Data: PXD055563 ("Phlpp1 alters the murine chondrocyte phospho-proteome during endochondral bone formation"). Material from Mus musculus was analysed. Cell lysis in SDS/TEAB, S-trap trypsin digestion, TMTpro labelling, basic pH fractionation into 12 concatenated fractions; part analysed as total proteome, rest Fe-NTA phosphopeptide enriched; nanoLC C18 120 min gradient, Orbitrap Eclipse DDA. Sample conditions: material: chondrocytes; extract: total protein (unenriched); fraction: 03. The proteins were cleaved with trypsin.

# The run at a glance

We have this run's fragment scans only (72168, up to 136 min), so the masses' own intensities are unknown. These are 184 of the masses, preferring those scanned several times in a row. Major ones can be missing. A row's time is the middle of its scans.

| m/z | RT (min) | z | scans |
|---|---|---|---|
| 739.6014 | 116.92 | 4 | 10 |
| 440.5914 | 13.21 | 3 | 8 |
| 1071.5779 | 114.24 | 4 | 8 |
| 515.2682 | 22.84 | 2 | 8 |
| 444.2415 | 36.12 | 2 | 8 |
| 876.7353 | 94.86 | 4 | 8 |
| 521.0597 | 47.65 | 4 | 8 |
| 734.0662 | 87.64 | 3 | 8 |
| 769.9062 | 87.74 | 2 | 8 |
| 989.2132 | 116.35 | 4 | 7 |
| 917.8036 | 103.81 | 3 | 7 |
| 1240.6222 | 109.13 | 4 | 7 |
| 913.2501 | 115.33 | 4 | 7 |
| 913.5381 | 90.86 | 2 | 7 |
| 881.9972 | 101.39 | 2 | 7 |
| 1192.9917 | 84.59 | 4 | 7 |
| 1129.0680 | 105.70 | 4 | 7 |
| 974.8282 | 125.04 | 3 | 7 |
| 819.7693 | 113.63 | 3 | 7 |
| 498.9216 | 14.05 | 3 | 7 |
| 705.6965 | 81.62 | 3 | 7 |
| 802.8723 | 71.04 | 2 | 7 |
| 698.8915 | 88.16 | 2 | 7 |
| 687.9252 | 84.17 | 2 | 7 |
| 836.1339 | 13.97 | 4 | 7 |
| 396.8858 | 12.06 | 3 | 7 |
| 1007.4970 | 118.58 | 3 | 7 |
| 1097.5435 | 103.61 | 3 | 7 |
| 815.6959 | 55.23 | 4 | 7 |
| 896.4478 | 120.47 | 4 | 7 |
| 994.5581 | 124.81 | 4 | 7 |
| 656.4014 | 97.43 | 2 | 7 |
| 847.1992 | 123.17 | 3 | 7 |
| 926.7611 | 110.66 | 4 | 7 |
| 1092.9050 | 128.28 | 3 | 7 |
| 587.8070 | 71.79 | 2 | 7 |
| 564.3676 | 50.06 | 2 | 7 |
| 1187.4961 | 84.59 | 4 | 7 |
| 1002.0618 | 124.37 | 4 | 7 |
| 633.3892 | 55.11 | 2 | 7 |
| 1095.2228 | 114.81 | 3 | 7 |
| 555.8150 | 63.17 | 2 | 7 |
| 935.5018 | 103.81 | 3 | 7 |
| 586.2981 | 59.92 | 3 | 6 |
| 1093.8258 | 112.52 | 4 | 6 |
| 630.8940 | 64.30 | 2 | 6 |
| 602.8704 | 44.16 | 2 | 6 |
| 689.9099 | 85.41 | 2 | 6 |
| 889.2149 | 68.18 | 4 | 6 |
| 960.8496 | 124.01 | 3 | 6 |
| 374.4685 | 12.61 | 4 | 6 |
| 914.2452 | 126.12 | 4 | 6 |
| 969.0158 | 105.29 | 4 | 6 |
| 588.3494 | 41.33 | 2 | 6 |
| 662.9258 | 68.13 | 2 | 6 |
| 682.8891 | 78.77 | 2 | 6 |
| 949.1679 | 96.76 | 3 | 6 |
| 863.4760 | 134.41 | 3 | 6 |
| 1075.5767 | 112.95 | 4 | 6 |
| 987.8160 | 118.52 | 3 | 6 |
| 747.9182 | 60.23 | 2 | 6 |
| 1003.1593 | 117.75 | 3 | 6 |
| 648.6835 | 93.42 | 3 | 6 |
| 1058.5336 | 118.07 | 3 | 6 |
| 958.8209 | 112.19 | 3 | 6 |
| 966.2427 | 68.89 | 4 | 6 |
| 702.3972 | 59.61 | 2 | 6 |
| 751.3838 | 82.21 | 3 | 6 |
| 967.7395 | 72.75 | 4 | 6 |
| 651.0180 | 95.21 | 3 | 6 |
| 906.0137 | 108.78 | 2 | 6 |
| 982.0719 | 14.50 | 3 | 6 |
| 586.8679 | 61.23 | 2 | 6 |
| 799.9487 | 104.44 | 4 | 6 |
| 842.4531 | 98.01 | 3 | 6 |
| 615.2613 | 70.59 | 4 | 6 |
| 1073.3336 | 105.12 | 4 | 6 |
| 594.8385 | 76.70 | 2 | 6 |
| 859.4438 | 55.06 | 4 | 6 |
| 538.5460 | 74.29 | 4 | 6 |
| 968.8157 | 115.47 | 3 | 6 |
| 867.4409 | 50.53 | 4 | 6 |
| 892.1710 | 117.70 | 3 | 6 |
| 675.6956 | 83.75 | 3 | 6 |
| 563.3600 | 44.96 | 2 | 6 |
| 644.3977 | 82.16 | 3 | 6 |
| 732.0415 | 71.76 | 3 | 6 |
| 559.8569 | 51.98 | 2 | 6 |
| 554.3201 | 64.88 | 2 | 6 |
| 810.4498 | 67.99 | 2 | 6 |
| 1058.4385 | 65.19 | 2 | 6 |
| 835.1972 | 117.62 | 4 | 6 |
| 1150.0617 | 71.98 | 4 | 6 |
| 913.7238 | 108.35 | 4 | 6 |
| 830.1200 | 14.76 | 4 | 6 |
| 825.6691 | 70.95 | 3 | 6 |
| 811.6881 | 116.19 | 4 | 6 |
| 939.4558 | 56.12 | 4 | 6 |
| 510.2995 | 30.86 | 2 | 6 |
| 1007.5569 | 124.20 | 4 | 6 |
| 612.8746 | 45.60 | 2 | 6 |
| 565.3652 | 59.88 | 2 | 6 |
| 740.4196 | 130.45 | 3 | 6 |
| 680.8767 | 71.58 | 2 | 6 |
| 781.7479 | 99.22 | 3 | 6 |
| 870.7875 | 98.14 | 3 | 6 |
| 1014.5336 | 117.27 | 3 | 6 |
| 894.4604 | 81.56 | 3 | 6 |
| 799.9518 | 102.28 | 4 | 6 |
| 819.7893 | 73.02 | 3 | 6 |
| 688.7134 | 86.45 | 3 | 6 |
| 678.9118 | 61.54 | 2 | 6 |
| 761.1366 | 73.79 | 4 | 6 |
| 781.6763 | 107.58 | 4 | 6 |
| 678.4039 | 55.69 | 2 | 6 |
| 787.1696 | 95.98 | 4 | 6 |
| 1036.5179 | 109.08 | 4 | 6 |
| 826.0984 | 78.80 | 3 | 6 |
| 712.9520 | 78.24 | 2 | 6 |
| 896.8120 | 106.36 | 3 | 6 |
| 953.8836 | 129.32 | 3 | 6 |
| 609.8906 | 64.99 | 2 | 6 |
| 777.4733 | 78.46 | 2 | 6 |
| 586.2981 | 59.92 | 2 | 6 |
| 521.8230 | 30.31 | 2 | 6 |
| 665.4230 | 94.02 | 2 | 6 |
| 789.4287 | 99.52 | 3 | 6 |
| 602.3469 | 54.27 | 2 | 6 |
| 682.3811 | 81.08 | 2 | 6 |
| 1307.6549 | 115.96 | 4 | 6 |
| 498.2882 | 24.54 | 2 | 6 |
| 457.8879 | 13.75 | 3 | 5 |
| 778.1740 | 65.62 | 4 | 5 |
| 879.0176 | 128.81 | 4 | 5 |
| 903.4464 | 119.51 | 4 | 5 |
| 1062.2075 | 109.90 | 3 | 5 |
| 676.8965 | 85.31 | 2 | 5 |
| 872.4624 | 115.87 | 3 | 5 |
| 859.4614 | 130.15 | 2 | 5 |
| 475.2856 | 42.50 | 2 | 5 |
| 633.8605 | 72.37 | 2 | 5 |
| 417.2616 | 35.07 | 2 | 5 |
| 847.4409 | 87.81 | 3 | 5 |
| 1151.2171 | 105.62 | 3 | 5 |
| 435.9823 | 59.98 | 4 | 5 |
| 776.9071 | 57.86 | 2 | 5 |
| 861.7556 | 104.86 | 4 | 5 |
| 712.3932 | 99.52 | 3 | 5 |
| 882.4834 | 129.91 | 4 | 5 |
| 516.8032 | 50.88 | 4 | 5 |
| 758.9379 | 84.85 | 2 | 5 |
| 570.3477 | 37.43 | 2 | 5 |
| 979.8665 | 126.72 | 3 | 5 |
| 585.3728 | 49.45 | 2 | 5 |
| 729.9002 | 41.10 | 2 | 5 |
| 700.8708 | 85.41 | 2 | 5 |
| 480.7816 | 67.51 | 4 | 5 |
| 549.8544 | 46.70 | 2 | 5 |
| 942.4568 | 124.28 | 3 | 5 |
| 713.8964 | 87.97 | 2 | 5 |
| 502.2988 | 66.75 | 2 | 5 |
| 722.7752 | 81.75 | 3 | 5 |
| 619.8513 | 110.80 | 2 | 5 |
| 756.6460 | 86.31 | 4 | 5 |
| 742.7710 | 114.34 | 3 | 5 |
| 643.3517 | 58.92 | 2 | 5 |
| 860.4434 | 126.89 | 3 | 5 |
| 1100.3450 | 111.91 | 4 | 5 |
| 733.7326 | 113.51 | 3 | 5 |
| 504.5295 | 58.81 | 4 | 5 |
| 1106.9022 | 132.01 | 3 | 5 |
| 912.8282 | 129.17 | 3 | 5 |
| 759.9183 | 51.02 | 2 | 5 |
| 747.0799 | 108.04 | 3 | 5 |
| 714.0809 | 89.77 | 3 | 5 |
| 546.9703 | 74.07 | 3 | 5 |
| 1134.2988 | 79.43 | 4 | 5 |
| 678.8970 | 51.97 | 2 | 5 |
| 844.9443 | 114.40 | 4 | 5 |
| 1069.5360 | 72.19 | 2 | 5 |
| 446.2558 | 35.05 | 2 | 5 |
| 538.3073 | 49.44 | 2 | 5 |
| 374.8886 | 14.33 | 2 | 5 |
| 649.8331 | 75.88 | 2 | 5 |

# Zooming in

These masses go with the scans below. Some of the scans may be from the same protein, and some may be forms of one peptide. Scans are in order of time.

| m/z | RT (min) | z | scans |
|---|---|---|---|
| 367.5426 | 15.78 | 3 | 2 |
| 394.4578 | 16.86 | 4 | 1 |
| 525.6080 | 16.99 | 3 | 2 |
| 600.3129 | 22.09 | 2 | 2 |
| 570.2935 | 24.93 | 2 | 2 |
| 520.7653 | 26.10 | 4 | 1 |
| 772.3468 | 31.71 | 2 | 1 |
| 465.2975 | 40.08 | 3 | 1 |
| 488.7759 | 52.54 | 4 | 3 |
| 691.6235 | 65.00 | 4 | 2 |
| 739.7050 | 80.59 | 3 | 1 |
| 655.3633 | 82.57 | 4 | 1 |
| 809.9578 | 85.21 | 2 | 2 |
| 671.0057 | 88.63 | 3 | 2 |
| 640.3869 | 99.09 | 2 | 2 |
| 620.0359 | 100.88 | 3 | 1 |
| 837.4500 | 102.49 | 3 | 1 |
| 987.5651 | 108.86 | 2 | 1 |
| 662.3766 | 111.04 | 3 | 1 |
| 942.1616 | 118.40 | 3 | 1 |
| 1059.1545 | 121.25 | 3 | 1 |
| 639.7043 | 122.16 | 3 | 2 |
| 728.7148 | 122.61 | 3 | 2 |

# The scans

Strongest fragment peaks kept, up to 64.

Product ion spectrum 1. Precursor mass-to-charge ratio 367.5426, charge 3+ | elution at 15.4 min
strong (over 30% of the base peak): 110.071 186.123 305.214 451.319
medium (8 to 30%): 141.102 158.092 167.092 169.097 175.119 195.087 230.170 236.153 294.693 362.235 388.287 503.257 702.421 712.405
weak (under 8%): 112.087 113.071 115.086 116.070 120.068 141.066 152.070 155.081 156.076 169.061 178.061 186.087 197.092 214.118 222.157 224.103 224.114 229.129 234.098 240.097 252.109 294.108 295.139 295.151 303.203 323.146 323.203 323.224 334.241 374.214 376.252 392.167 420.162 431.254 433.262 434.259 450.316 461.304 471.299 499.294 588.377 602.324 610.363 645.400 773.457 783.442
Assignments:
* 175.119 = y1 +R
* 374.214 = y3 +QA
* 503.257 = y4 +E
* 602.324 = y5 +V
* 362.235 = b1 +[TMTpro]-G
* 499.294 = b2 +H
* 158.092 = y1-NH3
* 229.129 = y2-NH3
* 334.241 = a1
* 471.299 = a2
* 110.071 = immonium H
* 112.087 = immonium R-NH3
* 305.214 = cleaved tag
Suggested sequence: [TMTpro]-GHVEQAR
Confidence: fairly confident
Runners-up: -

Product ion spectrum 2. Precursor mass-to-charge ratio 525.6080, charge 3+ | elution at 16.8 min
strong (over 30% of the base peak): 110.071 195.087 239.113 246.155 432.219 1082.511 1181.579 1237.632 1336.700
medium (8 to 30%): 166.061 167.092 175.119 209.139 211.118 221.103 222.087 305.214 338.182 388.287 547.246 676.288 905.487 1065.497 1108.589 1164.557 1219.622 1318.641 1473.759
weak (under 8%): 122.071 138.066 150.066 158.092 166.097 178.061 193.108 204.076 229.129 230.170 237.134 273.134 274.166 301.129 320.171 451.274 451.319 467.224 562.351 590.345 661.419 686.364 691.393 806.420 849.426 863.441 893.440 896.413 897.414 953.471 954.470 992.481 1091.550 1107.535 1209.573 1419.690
Assignments:
* 175.119 = y1 +R
* 246.155 = y2 +A
* 432.219 = y4 +GE
* 547.246 = y5 +D
* 676.288 = y6 +E
* 1108.589 = y7 +K[TMTpro]
* 1237.632 = y8 +E
* 1336.700 = y9 +V
* 1473.759 = y10 +H
* 239.113 = b2 +TH
* 338.182 = b3 +V
* 467.224 = b4 +E
* 158.092 = y1-NH3
* 229.129 = y2-NH3
* 1219.622 = y8-H2O
* 221.103 = b2-H2O
* 320.171 = b3-H2O
* 211.118 = a2
* 209.139 = internal HV-CO
* 237.134 = internal HV
* 562.351 = internal EK[TMTpro]
* 661.419 = internal VEK[TMTpro]
* 691.393 = internal EK[TMTpro]E
* 806.420 = internal EK[TMTpro]ED
* 110.071 = immonium H
* 305.214 = cleaved tag
Suggested sequence: THVEK[TMTpro]EDGEAR
Confidence: confident
Runners-up: -

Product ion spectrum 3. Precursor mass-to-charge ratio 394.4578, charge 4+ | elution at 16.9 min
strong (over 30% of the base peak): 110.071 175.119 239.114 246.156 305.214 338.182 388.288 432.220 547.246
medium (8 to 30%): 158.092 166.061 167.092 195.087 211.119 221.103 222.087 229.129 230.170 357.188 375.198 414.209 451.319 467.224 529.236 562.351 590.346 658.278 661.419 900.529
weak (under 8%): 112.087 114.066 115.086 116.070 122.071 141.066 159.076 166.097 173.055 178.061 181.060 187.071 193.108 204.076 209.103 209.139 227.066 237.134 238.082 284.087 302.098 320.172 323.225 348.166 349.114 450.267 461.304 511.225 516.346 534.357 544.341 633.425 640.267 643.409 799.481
Same neutral mass as scan 2, at another charge and at about the same time. The peaks in common include that scan's b2, b3, b4, y1, y2, y4 and y5.
Assignments:
* 175.119 = y1 +R
* 246.156 = y2 +A
* 375.198 = y3 +E
* 432.220 = y4 +G
* 547.246 = y5 +D
* 239.114 = b2 +TH
* 338.182 = b3 +V
* 467.224 = b4 +E
* 450.267 = b5++ +K[TMTpro]
* 158.092 = y1-NH3
* 229.129 = y2-NH3
* 357.188 = y3-H2O
* 414.209 = y4-H2O
* 529.236 = y5-H2O
* 658.278 = y6-H2O
* 221.103 = b2-H2O
* 320.172 = b3-H2O
* 211.119 = a2
* 159.076 = internal GE-CO
* 173.055 = internal DG
* 187.071 = internal GE
* 209.139 = internal HV-CO
* 237.134 = internal HV
* 284.087 = internal EDG-H2O
* 302.098 = internal EDG
* 534.357 = internal EK[TMTpro]-CO
* 544.341 = internal EK[TMTpro]-H2O
* 562.351 = internal EK[TMTpro]
* 643.409 = internal VEK[TMTpro]-H2O
* 661.419 = internal VEK[TMTpro]
* 110.071 = immonium H
* 112.087 = immonium R-NH3
* 305.214 = cleaved tag
Suggested sequence: THVEK[TMTpro]EDGEAR
Confidence: confident
Runners-up: -

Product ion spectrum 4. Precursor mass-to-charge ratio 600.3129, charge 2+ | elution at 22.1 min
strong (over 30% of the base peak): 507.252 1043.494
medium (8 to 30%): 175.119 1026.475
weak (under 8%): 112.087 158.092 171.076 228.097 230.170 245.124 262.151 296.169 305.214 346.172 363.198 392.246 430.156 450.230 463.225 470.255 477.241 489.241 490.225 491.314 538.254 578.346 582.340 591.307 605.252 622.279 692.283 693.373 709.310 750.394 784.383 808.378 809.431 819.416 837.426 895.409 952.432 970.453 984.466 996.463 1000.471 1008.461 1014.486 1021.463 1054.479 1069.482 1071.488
Assignments:
* 175.119 = y1 +R
* 262.151 = y2 +S
* 363.198 = y3 +T
* 450.230 = y4 +S
* 507.252 = y5 +G
* 622.279 = y6 +D
* 709.310 = y7 +S
* 808.378 = y8 +V
* 392.246 = b1 +[TMTpro]-S
* 491.314 = b2 +V
* 578.346 = b3 +S
* 693.373 = b4 +D
* 750.394 = b5 +G
* 837.426 = b6 +S
* 158.092 = y1-NH3
* 245.124 = y2-NH3
* 346.172 = y3-NH3
* 489.241 = y5-H2O
* 490.225 = y5-NH3
* 605.252 = y6-NH3
* 692.283 = y7-NH3
* 819.416 = b6-H2O
* 809.431 = a6
* 591.307 = prec-H2O++
* 112.087 = immonium R-NH3
* 305.214 = cleaved tag
Suggested sequence: [TMTpro]-SVSDGSTSR
Confidence: confident
Runners-up: -

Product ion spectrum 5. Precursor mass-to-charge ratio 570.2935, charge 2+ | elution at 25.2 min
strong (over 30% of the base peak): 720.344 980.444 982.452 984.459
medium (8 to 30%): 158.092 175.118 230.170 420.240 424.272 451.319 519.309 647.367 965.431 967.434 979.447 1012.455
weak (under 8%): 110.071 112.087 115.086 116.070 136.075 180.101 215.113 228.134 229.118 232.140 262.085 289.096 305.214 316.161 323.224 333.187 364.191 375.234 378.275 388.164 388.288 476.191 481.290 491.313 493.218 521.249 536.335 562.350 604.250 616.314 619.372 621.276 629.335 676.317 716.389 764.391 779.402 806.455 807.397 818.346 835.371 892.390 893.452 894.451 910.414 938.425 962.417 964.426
Assignments:
* 175.118 = y1 +R
* 232.140 = y2 +G
* 333.187 = y3 +T
* 493.218 = y4 +C[Carbamidomethyl]
* 621.276 = y5 +Q
* 720.344 = y6 +V
* 420.240 = b1 +[TMTpro]-D
* 519.309 = b2 +V
* 647.367 = b3 +Q
* 807.397 = b4 +C[Carbamidomethyl]
* 158.092 = y1-NH3
* 215.113 = y2-NH3
* 316.161 = y3-NH3
* 476.191 = y4-NH3
* 604.250 = y5-NH3
* 491.313 = a2
* 619.372 = a3
* 779.402 = a4
* 388.164 = internal VQC[Carbamidomethyl]
* 112.087 = immonium R-NH3
* 305.214 = cleaved tag
Suggested sequence: [TMTpro]-DVQC[Carbamidomethyl]TGR
Confidence: confident
Runners-up: -

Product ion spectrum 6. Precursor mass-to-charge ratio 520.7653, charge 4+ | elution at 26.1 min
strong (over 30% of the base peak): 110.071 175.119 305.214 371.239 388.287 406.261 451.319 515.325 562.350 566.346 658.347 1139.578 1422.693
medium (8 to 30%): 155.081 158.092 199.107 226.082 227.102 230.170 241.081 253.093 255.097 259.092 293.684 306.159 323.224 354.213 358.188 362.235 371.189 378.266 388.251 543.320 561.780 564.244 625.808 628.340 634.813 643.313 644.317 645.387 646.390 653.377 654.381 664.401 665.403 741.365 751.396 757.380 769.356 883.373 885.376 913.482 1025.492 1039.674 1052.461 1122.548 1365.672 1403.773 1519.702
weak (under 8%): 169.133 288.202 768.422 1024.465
Assignments:
* 175.119 = y1 +R
* 371.239 = y3 +PV
* 628.340 = y5 +QE
* 757.380 = y6 +E
* 913.482 = y7 +R
* 1139.578 = y9 +PE
* 634.813 = y10++ +E
* 1365.672 = y11 +P
* 1422.693 = y12 +G
* 406.261 = b1 +[TMTpro]-T
* 543.320 = b2 +H
* 658.347 = b3 +D
* 358.188 = b4++ +G
* 158.092 = y1-NH3
* 354.213 = y3-NH3
* 306.159 = y5-NH3++
* 1025.492 = y8-NH3
* 1122.548 = y9-NH3
* 561.780 = y9-NH3++
* 625.808 = y10-H2O++
* 1519.702 = y13-H2O
* 378.266 = a1
* 515.325 = a2
* 155.081 = internal GP
* 199.107 = internal PE-CO
* 227.102 = internal PE
* 253.093 = internal HD
* 110.071 = immonium H
* 305.214 = cleaved tag
Suggested sequence: [TMTpro]-THDGPEPEREQEPVR
Confidence: confident
Runners-up: -

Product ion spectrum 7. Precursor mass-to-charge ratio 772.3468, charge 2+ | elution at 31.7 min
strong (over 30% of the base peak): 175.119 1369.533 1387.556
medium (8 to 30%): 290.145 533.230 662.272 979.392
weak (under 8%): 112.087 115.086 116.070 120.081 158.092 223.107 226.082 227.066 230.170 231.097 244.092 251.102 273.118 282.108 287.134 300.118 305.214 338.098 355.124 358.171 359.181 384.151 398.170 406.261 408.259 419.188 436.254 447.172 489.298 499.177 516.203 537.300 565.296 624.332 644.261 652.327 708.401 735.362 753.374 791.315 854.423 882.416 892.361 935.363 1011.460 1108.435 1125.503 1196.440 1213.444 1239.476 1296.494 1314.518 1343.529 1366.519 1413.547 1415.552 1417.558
Assignments:
* 175.119 = y1 +R
* 290.145 = y2 +D
* 419.188 = y3 +E
* 533.230 = y4 +N
* 662.272 = y5 +E
* 791.315 = y6 +E
* 892.361 = y7 +T
* 979.392 = y8 +S
* 1108.435 = y9 +E
* 436.254 = b1 +[TMTpro]-M
* 565.296 = b2 +E
* 652.327 = b3 +S
* 753.374 = b4 +T
* 882.416 = b5 +E
* 1011.460 = b6 +E
* 1125.503 = b7 +N
* 158.092 = y1-NH3
* 273.118 = y2-NH3
* 516.203 = y4-NH3
* 644.261 = y5-H2O
* 735.362 = b4-H2O
* 408.259 = a1
* 537.300 = a2
* 624.332 = a3
* 854.423 = a5
* 226.082 = internal EN-H2O
* 231.097 = internal TE
* 244.092 = internal EN
* 447.172 = internal ESTE
* 112.087 = immonium R-NH3
* 305.214 = cleaved tag
Suggested sequence: [TMTpro]-MESTEENEDR
Confidence: confident
Runners-up: -

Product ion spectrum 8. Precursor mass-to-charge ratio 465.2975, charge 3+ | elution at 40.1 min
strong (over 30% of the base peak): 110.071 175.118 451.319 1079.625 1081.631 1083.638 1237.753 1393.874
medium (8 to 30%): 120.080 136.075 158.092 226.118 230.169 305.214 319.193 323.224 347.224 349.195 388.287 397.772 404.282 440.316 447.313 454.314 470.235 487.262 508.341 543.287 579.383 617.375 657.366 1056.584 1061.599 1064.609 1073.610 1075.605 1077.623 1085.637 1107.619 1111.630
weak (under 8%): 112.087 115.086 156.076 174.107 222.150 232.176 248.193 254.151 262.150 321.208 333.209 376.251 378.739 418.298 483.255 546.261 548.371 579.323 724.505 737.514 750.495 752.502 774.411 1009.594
Assignments:
* 175.118 = y1 +R
* 262.150 = y2 +S
* 487.262 = y4 +PQ
* 657.366 = y6 +GL
* 737.514 = b1 +[TMTpro]-K[TMTpro]
* 397.772 = b2++ +G
* 454.314 = b3++ +L
* 158.092 = y1-NH3
* 470.235 = y4-NH3
* 1393.874 = prec
* 112.087 = immonium R-NH3
* 305.214 = cleaved tag
Suggested sequence: [TMTpro]-K[TMTpro]GLPQSR
Confidence: fairly confident
Runners-up: -

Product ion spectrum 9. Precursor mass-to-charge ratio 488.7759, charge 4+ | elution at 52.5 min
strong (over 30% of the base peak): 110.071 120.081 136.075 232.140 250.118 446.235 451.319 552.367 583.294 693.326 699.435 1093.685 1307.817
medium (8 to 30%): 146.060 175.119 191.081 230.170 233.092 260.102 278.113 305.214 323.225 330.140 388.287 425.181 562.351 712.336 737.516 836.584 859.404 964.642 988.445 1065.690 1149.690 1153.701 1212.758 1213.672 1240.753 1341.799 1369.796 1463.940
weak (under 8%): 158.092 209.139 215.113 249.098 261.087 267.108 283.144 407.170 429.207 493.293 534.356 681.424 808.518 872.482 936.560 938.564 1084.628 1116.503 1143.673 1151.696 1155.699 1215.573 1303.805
Assignments:
* 175.119 = y1 +R
* 232.140 = y2 +G
* 446.235 = y4 +VN[Deamidated]
* 583.294 = y5 +H
* 712.336 = y6 +E
* 859.404 = y7 +F
* 988.445 = y8 +E
* 1116.503 = y9 +Q
* 1215.573 = y10 +V
* 737.516 = b1 +[TMTpro]-K[TMTpro]
* 836.584 = b2 +V
* 964.642 = b3 +Q
* 1093.685 = b4 +E
* 1240.753 = b5 +F
* 1369.796 = b6 +E
* 158.092 = y1-NH3
* 215.113 = y2-NH3
* 330.140 = y3-NH3
* 429.207 = y4-NH3
* 1065.690 = a4
* 1212.758 = a5
* 1341.799 = a6
* 110.071 = immonium H
* 120.081 = immonium F
* 305.214 = cleaved tag
Suggested sequence: [TMTpro]-K[TMTpro]VQEFEHVN[Deamidated]GR
Confidence: confident
Runners-up: -

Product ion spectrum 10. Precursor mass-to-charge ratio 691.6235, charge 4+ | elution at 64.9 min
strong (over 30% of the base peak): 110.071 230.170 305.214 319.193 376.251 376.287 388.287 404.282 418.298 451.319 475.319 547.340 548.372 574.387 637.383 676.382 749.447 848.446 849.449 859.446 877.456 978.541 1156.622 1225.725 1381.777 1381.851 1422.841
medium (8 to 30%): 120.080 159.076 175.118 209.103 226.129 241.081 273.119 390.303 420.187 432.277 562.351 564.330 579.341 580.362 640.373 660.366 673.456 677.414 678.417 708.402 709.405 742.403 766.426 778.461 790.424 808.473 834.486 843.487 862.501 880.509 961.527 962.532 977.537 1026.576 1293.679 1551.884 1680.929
Assignments:
* 451.319 = y1 +K[TMTpro]
* 580.362 = y2 +E
* 637.383 = y3 +G
* 319.193 = y3++
* 766.426 = y4 +E
* 418.298 = b1 +[TMTpro]-I
* 547.340 = b2 +E
* 676.382 = b3 +E
* 790.424 = b4 +N
* 877.456 = b5 +S
* 1422.841 = b7 +LK[TMTpro]
* 1551.884 = b8 +E
* 1680.929 = b9 +E
* 562.351 = y2-H2O
* 859.446 = b5-H2O
* 390.303 = a1
* 305.214 = cleaved tag
Suggested sequence: [TMTpro]-IEENSLK[TMTpro]EEESTEGEK[TMTpro]
Confidence: confident
Runners-up: -

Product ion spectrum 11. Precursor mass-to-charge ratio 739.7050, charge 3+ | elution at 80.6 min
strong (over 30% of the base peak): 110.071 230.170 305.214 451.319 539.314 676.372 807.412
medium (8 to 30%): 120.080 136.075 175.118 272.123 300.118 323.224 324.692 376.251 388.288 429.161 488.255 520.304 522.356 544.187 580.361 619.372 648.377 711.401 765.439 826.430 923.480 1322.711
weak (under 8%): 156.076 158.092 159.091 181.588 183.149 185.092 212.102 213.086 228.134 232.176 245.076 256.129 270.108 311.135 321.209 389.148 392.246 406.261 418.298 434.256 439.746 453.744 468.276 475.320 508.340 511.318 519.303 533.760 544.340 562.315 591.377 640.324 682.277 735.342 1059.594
Assignments:
* 451.319 = y1 +K[TMTpro]
* 580.361 = y2 +E
* 711.401 = y3 +M
* 826.430 = y4 +D
* 923.480 = y5 +P
* 376.251 = b1 +[TMTpro]-A
* 539.314 = b2 +Y
* 676.372 = b3 +H
* 807.412 = b4 +M
* 453.744 = b5++ +V
* 533.760 = b6++ +C[Carbamidomethyl]
* 511.318 = a2
* 648.377 = a3
* 185.092 = internal DP-CO
* 213.086 = internal DP
* 389.148 = internal C[Carbamidomethyl]LD
* 110.071 = immonium H
* 136.075 = immonium Y
* 305.214 = cleaved tag
Suggested sequence: [TMTpro]-AYHMVC[Carbamidomethyl]LDPDMEK[TMTpro]
Confidence: confident
Runners-up: -

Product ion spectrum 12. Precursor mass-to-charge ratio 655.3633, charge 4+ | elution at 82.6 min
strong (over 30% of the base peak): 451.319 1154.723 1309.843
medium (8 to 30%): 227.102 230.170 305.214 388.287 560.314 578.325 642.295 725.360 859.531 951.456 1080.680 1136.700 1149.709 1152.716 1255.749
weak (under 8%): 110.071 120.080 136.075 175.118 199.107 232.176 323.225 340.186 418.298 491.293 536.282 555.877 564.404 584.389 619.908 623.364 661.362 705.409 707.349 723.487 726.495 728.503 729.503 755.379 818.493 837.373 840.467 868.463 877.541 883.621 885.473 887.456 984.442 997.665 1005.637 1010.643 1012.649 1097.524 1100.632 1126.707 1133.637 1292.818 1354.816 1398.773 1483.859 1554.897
Assignments:
* 451.319 = y1 +K[TMTpro]
* 883.621 = y2 +K[TMTpro]
* 997.665 = y3 +N
* 1126.707 = y4 +E
* 1255.749 = y5 +E
* 1354.816 = y6 +V
* 1483.859 = y7 +E
* 1554.897 = y8 +A
* 491.293 = b1 +[TMTpro]-W
* 578.325 = b2 +S
* 725.360 = b3 +M[Oxidation]
* 951.456 = b5 +PE
* 560.314 = b2-H2O
* 661.362 = b3-CH4SO
* 707.349 = b3-H2O
* 887.456 = b5-CH4SO
* 340.186 = internal PEL
* 305.214 = cleaved tag
Suggested sequence: [TMTpro]-WSM[Oxidation]PELAEVEENK[TMTpro]K[TMTpro]
Confidence: confident
Runners-up: -

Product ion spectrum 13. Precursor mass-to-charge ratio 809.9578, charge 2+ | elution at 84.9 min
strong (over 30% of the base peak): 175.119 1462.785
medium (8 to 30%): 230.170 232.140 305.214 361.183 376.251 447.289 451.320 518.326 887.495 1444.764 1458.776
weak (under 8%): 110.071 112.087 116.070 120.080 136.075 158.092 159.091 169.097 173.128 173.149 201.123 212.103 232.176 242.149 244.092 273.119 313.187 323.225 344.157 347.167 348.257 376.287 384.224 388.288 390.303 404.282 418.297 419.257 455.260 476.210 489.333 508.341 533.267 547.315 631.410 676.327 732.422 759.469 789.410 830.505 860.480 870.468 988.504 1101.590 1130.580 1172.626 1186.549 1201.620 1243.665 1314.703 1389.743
Assignments:
* 175.119 = y1 +R
* 361.183 = y3 +AD
* 476.210 = y4 +D
* 676.327 = y6 +SL
* 789.410 = y7 +I
* 988.504 = y9 +QA
* 1101.590 = y10 +I
* 1172.626 = y11 +A
* 1243.665 = y12 +A
* 376.251 = b1 +[TMTpro]-A
* 447.289 = b2 +A
* 518.326 = b3 +A
* 631.410 = b4 +I
* 759.469 = b5 +Q
* 830.505 = b6 +A
* 158.092 = y1-NH3
* 273.119 = y2-NH3
* 344.157 = y3-NH3
* 348.257 = a1
* 313.187 = internal AIQ
* 384.224 = internal AAIQ
* 112.087 = immonium R-NH3
* 305.214 = cleaved tag
Suggested sequence: [TMTpro]-AAAIQAISLDADR
Confidence: confident
Runners-up: -

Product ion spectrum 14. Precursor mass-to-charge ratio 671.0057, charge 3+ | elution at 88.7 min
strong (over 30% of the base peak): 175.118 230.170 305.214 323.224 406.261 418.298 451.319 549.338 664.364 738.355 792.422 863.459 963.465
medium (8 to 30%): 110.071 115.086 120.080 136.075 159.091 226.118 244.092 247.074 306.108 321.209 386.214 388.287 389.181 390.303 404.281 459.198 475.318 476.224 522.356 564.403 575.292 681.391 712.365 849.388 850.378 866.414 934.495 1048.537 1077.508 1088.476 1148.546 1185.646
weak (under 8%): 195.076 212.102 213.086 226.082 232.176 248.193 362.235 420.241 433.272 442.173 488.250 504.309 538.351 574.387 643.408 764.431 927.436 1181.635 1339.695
Assignments:
* 175.118 = y1 +R
* 476.224 = y3 +WD
* 575.292 = y4 +V
* 738.355 = y5 +Y
* 866.414 = y6 +Q
* 963.465 = y7 +P
* 1077.508 = y8 +N
* 1148.546 = y9 +A
* 418.298 = b1 +[TMTpro]-I
* 549.338 = b2 +M
* 664.364 = b3 +D
* 792.422 = b4 +Q
* 863.459 = b5 +A
* 934.495 = b6 +A
* 1048.537 = b7 +N
* 459.198 = y3-NH3
* 849.388 = y6-NH3
* 390.303 = a1
* 764.431 = a4
* 212.102 = internal NP
* 226.118 = internal PQ
* 244.092 = internal DQ
* 247.074 = internal MD
* 389.181 = internal PQY
* 488.250 = internal PQYV
* 136.075 = immonium Y
* 159.091 = immonium W
* 305.214 = cleaved tag
Suggested sequence: [TMTpro]-IMDQAANPQYVWDR
Confidence: confident
Runners-up: -

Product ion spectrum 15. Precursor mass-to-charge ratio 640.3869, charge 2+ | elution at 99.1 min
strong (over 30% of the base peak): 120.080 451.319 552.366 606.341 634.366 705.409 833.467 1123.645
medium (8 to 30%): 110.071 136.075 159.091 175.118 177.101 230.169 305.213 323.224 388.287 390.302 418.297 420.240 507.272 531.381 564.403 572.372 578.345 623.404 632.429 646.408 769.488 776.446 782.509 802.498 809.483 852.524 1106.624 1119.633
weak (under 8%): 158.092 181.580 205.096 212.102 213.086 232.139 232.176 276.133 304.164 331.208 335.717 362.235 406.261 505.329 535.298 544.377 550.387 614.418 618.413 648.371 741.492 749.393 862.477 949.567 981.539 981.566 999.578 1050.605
Assignments:
* 175.118 = y1 +R
* 232.139 = y2 +G
* 331.208 = y3 +V
* 535.298 = y5 +GF
* 634.366 = y6 +V
* 749.393 = y7 +D
* 862.477 = y8 +L
* 418.297 = b1 +[TMTpro]-I
* 531.381 = b2 +L
* 646.408 = b3 +D
* 802.498 = b5 +VG
* 949.567 = b6 +F
* 158.092 = y1-NH3
* 390.302 = a1
* 618.413 = a3
* 304.164 = internal VGF
* 120.080 = immonium F
* 305.213 = cleaved tag
Suggested sequence: [TMTpro]-ILDVGFVGR
Confidence: confident
Runners-up: -

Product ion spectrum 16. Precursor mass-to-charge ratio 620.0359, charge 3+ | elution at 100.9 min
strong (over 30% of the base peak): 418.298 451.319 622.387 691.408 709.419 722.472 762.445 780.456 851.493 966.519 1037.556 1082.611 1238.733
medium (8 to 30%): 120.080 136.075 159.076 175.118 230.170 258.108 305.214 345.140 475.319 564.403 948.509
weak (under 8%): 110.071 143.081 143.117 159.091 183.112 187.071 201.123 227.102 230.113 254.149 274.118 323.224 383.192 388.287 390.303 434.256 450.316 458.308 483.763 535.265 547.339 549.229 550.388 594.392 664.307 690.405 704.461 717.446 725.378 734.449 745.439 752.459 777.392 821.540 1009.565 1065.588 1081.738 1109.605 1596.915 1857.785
Assignments:
* 451.319 = y1 +K[TMTpro]
* 564.403 = y2 +L
* 722.472 = y4 +TG
* 821.540 = y5 +V
* 418.298 = b1 +[TMTpro]-I
* 475.319 = b2 +G
* 622.387 = b3 +F
* 709.419 = b4 +S
* 780.456 = b5 +A
* 851.493 = b6 +A
* 966.519 = b7 +D
* 1037.556 = b8 +A
* 704.461 = y4-H2O
* 691.408 = b4-H2O
* 762.445 = b5-H2O
* 948.509 = b7-H2O
* 390.303 = a1
* 594.392 = a3
* 752.459 = a5
* 1009.565 = a8
* 143.081 = internal AA
* 159.076 = internal SA
* 183.112 = internal VT-H2O
* 187.071 = internal AD
* 201.123 = internal VT
* 230.113 = internal SAA
* 258.108 = internal AAD
* 345.140 = internal SAAD
* 120.080 = immonium F
* 305.214 = cleaved tag
Suggested sequence: [TMTpro]-IGFSAADAVTGLK[TMTpro]
Confidence: confident
Runners-up: -

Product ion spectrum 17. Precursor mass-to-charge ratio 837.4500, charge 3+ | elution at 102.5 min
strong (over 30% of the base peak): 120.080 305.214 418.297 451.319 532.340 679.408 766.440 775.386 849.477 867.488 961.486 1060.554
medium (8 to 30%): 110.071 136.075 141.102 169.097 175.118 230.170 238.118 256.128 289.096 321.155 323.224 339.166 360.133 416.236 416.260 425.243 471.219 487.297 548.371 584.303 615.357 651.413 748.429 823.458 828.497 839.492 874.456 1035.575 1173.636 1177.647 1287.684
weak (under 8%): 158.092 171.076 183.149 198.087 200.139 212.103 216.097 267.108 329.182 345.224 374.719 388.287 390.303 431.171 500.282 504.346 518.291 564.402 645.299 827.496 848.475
Assignments:
* 175.118 = y1 +R
* 345.224 = y3 +GL
* 416.260 = y4 +A
* 487.297 = y5 +A
* 615.357 = y6 +Q
* 775.386 = y7 +C[Carbamidomethyl]
* 874.456 = y8 +V
* 961.486 = y9 +S
* 1060.554 = y10 +V
* 1173.636 = y11 +I
* 1287.684 = y12 +N
* 418.297 = b1 +[TMTpro]-L
* 532.340 = b2 +N
* 679.408 = b3 +F
* 766.440 = b4 +S
* 867.488 = b5 +T
* 1035.575 = b7 +PA
* 158.092 = y1-NH3
* 748.429 = b4-H2O
* 849.477 = b5-H2O
* 390.303 = a1
* 504.346 = a2
* 651.413 = a3
* 839.492 = a5
* 141.102 = internal PA-CO
* 169.097 = internal PA
* 198.087 = internal TN-H2O
* 216.097 = internal TN
* 238.118 = internal PAS-H2O
* 256.128 = internal PAS
* 289.096 = internal C[Carbamidomethyl]Q
* 329.182 = internal TNI
* 360.133 = internal C[Carbamidomethyl]QA
* 431.171 = internal C[Carbamidomethyl]QAA
* 471.219 = internal PASTN
* 584.303 = internal PASTNI
* 120.080 = immonium F
* 305.214 = cleaved tag
Suggested sequence: [TMTpro]-LNFSTPASTNIVSVC[Carbamidomethyl]QAAGLR
Confidence: confident
Runners-up: -

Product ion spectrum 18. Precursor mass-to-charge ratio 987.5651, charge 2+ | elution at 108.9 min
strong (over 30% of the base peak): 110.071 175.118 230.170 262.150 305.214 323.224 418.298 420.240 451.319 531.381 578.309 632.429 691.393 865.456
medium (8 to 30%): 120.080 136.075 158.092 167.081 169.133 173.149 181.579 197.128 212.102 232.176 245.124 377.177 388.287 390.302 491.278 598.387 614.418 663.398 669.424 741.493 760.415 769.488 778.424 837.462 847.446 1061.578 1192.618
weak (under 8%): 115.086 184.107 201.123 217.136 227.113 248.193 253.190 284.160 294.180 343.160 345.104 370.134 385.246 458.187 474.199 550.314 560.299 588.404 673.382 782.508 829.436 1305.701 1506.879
Assignments:
* 451.319 = y1 +K[TMTpro]
* 598.387 = y2 +F
* 669.424 = y3 +A
* 782.508 = y4 +L
* 420.240 = b1 +[TMTpro]-D
* 491.278 = b2 +A
* 578.309 = b3 +S
* 691.393 = b4 +L
* 778.424 = b5 +S
* 865.456 = b6 +S
* 1061.578 = b8 +PV
* 1192.618 = b9 +M
* 1305.701 = b10 +L
* 560.299 = b3-H2O
* 673.382 = b4-H2O
* 760.415 = b5-H2O
* 847.446 = b6-H2O
* 550.314 = a3
* 663.398 = a4
* 837.462 = a6
* 284.160 = internal SPV
* 120.080 = immonium F
* 305.214 = cleaved tag
Suggested sequence: [TMTpro]-DASLSSPVMLAFK[TMTpro]
Confidence: confident
Runners-up: -

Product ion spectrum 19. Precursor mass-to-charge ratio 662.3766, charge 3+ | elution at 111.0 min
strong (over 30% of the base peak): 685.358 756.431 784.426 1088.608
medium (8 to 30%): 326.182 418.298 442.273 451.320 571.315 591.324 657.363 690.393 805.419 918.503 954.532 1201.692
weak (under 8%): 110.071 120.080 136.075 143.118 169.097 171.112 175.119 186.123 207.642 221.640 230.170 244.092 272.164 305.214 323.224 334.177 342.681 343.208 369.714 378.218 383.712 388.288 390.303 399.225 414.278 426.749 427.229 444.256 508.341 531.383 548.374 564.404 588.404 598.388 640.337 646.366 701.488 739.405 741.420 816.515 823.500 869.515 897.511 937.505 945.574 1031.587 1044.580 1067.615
Assignments:
* 175.119 = y1 +R
* 343.208 = y3 +PA
* 444.256 = y4 +T
* 591.324 = y5 +F
* 690.393 = y6 +V
* 805.419 = y7 +D
* 918.503 = y8 +L
* 1031.587 = y9 +L
* 1088.608 = y10 +G
* 1201.692 = y11 +I
* 442.273 = b1 +[TMTpro]-H
* 221.640 = b1++
* 571.315 = b2 +E
* 685.358 = b3 +N
* 784.426 = b4 +V
* 897.511 = b5 +I
* 954.532 = b6 +G
* 1067.615 = b7 +L
* 326.182 = y3-NH3
* 427.229 = y4-NH3
* 334.177 = b3-H2O++
* 383.712 = b4-H2O++
* 937.505 = b6-NH3
* 414.278 = a1
* 657.363 = a3
* 756.431 = a4
* 869.515 = a5
* 143.118 = internal IG-CO
* 169.097 = internal PA
* 171.112 = internal IG
* 244.092 = internal EN
* 399.225 = internal GLLD
* 110.071 = immonium H
* 120.080 = immonium F
* 305.214 = cleaved tag
Suggested sequence: [TMTpro]-HENVIGLLDVFTPAR
Confidence: confident
Runners-up: -

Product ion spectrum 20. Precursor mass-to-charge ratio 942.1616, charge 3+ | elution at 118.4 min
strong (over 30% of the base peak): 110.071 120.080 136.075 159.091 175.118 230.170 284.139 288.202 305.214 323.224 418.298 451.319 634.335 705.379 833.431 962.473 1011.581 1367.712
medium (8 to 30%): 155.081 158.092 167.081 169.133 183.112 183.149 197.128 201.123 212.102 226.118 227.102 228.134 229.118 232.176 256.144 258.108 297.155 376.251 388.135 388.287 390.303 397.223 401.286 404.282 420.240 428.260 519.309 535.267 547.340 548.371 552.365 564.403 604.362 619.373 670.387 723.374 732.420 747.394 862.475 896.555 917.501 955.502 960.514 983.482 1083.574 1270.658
Assignments:
* 175.118 = y1 +R
* 428.260 = y4 +VGP
* 670.387 = y6 +LE
* 896.555 = y8 +LL
* 1011.581 = y9 +D
* 1270.658 = y12 +GSN[Deamidated]
* 1367.712 = y13 +P
* 420.240 = b1 +[TMTpro]-D
* 535.267 = b2 +D
* 634.335 = b3 +V
* 705.379 = b4 +A
* 833.431 = b5 +Q
* 962.473 = b6 +E
* 158.092 = y1-NH3
* 397.223 = internal PWL
* 159.091 = immonium W
* 305.214 = cleaved tag
Suggested sequence: [TMTpro]-DDVAQEPWLVPGSN[Deamidated]DLLLEVGPR
Confidence: confident
Runners-up: -

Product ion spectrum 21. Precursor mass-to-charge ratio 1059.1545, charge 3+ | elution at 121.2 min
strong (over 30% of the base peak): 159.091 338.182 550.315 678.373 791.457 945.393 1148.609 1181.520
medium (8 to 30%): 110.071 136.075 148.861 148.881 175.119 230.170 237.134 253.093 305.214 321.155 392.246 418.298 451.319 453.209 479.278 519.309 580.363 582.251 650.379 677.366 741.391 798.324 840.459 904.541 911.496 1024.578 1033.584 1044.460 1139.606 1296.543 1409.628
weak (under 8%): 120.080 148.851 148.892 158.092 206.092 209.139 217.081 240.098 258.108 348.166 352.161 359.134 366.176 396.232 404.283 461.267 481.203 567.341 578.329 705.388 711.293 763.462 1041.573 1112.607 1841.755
Assignments:
* 175.119 = y1 +R
* 338.182 = y2 +Y
* 453.209 = y3 +D
* 582.251 = y4 +E
* 711.293 = y5 +E
* 798.324 = y6 +S
* 945.393 = y7 +F
* 1044.460 = y8 +V
* 1181.520 = y9 +H
* 1296.543 = y10 +D
* 1409.628 = y11 +I
* 1841.755 = y15
* 392.246 = b1 +[TMTpro]-S
* 479.278 = b2 +S
* 550.315 = b3 +A
* 678.373 = b4 +Q
* 791.457 = b5 +L
* 904.541 = b6 +L
* 1033.584 = b7 +E
* 1148.609 = b8 +D
* 158.092 = y1-NH3
* 321.155 = y2-NH3
* 461.267 = b2-H2O
* 650.379 = a4
* 763.462 = a5
* 209.139 = internal HV-CO
* 217.081 = internal SE
* 237.134 = internal HV
* 253.093 = internal DH
* 352.161 = internal DHV
* 359.134 = internal DWG
* 366.176 = internal IDH
* 481.203 = internal DIDH
* 110.071 = immonium H
* 120.080 = immonium F
* 136.075 = immonium Y
* 159.091 = immonium W
* 305.214 = cleaved tag
Suggested sequence: [TMTpro]-SSAQLLEDWGMEDIDHVFSEEDYR
Confidence: confident
Runners-up: -

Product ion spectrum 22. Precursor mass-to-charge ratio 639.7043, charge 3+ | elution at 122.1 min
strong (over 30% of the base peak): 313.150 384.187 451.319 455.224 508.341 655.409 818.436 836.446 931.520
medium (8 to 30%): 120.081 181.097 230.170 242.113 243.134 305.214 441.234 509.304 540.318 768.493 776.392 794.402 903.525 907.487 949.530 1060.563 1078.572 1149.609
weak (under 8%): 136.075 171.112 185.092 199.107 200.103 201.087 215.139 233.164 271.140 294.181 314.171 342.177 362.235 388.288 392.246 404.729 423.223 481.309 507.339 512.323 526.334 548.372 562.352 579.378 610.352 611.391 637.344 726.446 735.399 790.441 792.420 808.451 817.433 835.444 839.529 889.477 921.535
Assignments:
* 451.319 = y1 +K[TMTpro]
* 508.341 = y2 +G
* 655.409 = y3 +F
* 768.493 = y4 +L
* 839.529 = y5 +A
* 362.235 = b1 +[TMTpro]-G
* 509.304 = b2 +F
* 735.399 = b4 +EP
* 836.446 = b5 +T
* 949.530 = b6 +L
* 1078.572 = b7 +E
* 1149.609 = b8 +A
* 818.436 = b5-H2O
* 931.520 = b6-H2O
* 1060.563 = b7-H2O
* 481.309 = a2
* 610.352 = a3
* 808.451 = a5
* 921.535 = a6
* 171.112 = internal PT-CO
* 181.097 = internal PT-H2O
* 199.107 = internal PT
* 201.087 = internal EA
* 215.139 = internal TL
* 243.134 = internal LE
* 314.171 = internal LEA
* 441.234 = internal EPTL
* 120.081 = immonium F
* 305.214 = cleaved tag
Suggested sequence: [TMTpro]-GFEPTLEALFGK[TMTpro]
Confidence: confident
Runners-up: -

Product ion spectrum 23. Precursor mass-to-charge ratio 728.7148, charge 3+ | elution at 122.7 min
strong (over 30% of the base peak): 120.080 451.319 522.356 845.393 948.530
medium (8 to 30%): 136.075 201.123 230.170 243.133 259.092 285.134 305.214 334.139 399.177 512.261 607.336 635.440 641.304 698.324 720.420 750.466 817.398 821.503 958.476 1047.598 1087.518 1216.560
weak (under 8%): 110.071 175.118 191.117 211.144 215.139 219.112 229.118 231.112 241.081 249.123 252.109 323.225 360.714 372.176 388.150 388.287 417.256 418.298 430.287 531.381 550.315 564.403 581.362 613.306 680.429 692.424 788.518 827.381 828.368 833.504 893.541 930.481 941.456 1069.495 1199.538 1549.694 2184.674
Assignments:
* 451.319 = y1 +K[TMTpro]
* 522.356 = y2 +A
* 635.440 = y3 +I
* 750.466 = y4 +D
* 821.503 = y5 +A
* 285.134 = b2 +FH
* 399.177 = b3 +N
* 512.261 = b4 +L
* 641.304 = b5 +E
* 698.324 = b6 +G
* 845.393 = b7 +F
* 958.476 = b8 +L
* 1087.518 = b9 +E
* 1216.560 = b10 +E
* 1549.694 = b13 +FAD
* 827.381 = b7-H2O
* 828.368 = b7-NH3
* 941.456 = b8-NH3
* 1199.538 = b10-NH3
* 613.306 = a5
* 817.398 = a7
* 930.481 = a8
* 191.117 = internal FA-CO
* 201.123 = internal DI-CO
* 215.139 = internal LE-CO
* 219.112 = internal FA
* 229.118 = internal DI
* 241.081 = internal EE-H2O
* 243.133 = internal LE
* 252.109 = internal HN
* 259.092 = internal EE
* 334.139 = internal EGF
* 372.176 = internal LEE
* 110.071 = immonium H
* 120.080 = immonium F
* 305.214 = cleaved tag
Suggested sequence: FHNLEGFLEEFADIAK[TMTpro]
Confidence: confident
Runners-up: -

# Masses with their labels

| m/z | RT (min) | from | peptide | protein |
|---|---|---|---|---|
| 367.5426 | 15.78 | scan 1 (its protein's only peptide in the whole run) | [TMTpro]-GHVEQAR | Ttc8 (rests on one peptide) |
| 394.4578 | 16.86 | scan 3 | THVEK[TMTpro]EDGEAR | Snw1 |
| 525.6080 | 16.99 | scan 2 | THVEK[TMTpro]EDGEAR | Snw1 |
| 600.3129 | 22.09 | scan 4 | [TMTpro]-SVSDGSTSR | Chd4 |
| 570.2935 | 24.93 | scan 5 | [TMTpro]-DVQC[Carbamidomethyl]TGR | Pfas |
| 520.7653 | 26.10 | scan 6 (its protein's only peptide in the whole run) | [TMTpro]-THDGPEPEREQEPVR | Ccdc102a (rests on one peptide) |
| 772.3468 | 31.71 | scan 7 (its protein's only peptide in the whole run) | [TMTpro]-MESTEENEDR | Pml (rests on one peptide) |
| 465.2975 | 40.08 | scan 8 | [TMTpro]-K[TMTpro]GLPQSR | Clasp1 |
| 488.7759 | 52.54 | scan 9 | [TMTpro]-K[TMTpro]VQEFEHVN[Deamidated]GR | Chd4 |
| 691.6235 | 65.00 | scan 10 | [TMTpro]-IEENSLK[TMTpro]EEESTEGEK[TMTpro] | Chd4 |
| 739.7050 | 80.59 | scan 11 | [TMTpro]-AYHMVC[Carbamidomethyl]LDPDMEK[TMTpro] | Chd4 |
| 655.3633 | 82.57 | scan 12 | [TMTpro]-WSM[Oxidation]PELAEVEENK[TMTpro]K[TMTpro] | Chd4 |
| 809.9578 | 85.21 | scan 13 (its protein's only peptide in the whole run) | [TMTpro]-AAAIQAISLDADR | Sema7a (rests on one peptide) |
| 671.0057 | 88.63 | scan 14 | [TMTpro]-IMDQAANPQYVWDR | Clasp1 |
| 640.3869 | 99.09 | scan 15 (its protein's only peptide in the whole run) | [TMTpro]-ILDVGFVGR | Timm29 (rests on one peptide) |
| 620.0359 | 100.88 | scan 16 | [TMTpro]-IGFSAADAVTGLK[TMTpro] | Slc33a1 |
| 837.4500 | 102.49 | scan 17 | [TMTpro]-LNFSTPASTNIVSVC[Carbamidomethyl]QAAGLR | Pfas |
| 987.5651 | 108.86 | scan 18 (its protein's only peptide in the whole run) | [TMTpro]-DASLSSPVMLAFK[TMTpro] | Tsnax (rests on one peptide) |
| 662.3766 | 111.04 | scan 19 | [TMTpro]-HENVIGLLDVFTPAR | Mapk14 |
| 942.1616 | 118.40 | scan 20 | [TMTpro]-DDVAQEPWLVPGSN[Deamidated]DLLLEVGPR | Pfas |
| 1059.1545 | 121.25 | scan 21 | [TMTpro]-SSAQLLEDWGMEDIDHVFSEEDYR | Chd4 |
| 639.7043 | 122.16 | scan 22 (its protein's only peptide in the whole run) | [TMTpro]-GFEPTLEALFGK[TMTpro] | Apob (rests on one peptide) |
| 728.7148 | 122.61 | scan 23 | FHNLEGFLEEFADIAK[TMTpro] | Chd4 |

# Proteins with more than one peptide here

- Scans 4, 9, 10, 11, 12, 21 and 23: 7 peptides of Chromodomain-helicase-DNA-binding protein 4 (Chd4, Q6PDQ2). These scans cover residues 143-166, 323-331, 384-396, 917-932, 1498-1522 and 1559-1574 of its 1915 residues.
- Scans 5, 17 and 20: 3 peptides of Phosphoribosylformylglycinamidine synthase (Pfas, Q5SUR0). These scans cover residues 71-114 and 333-339 of its 1337 residues.
- Scans 8 and 14: 2 peptides of CLIP-associating protein 1 (Clasp1, Q80TV8). These scans cover residues 118-131 and 209-215 of its 1535 residues.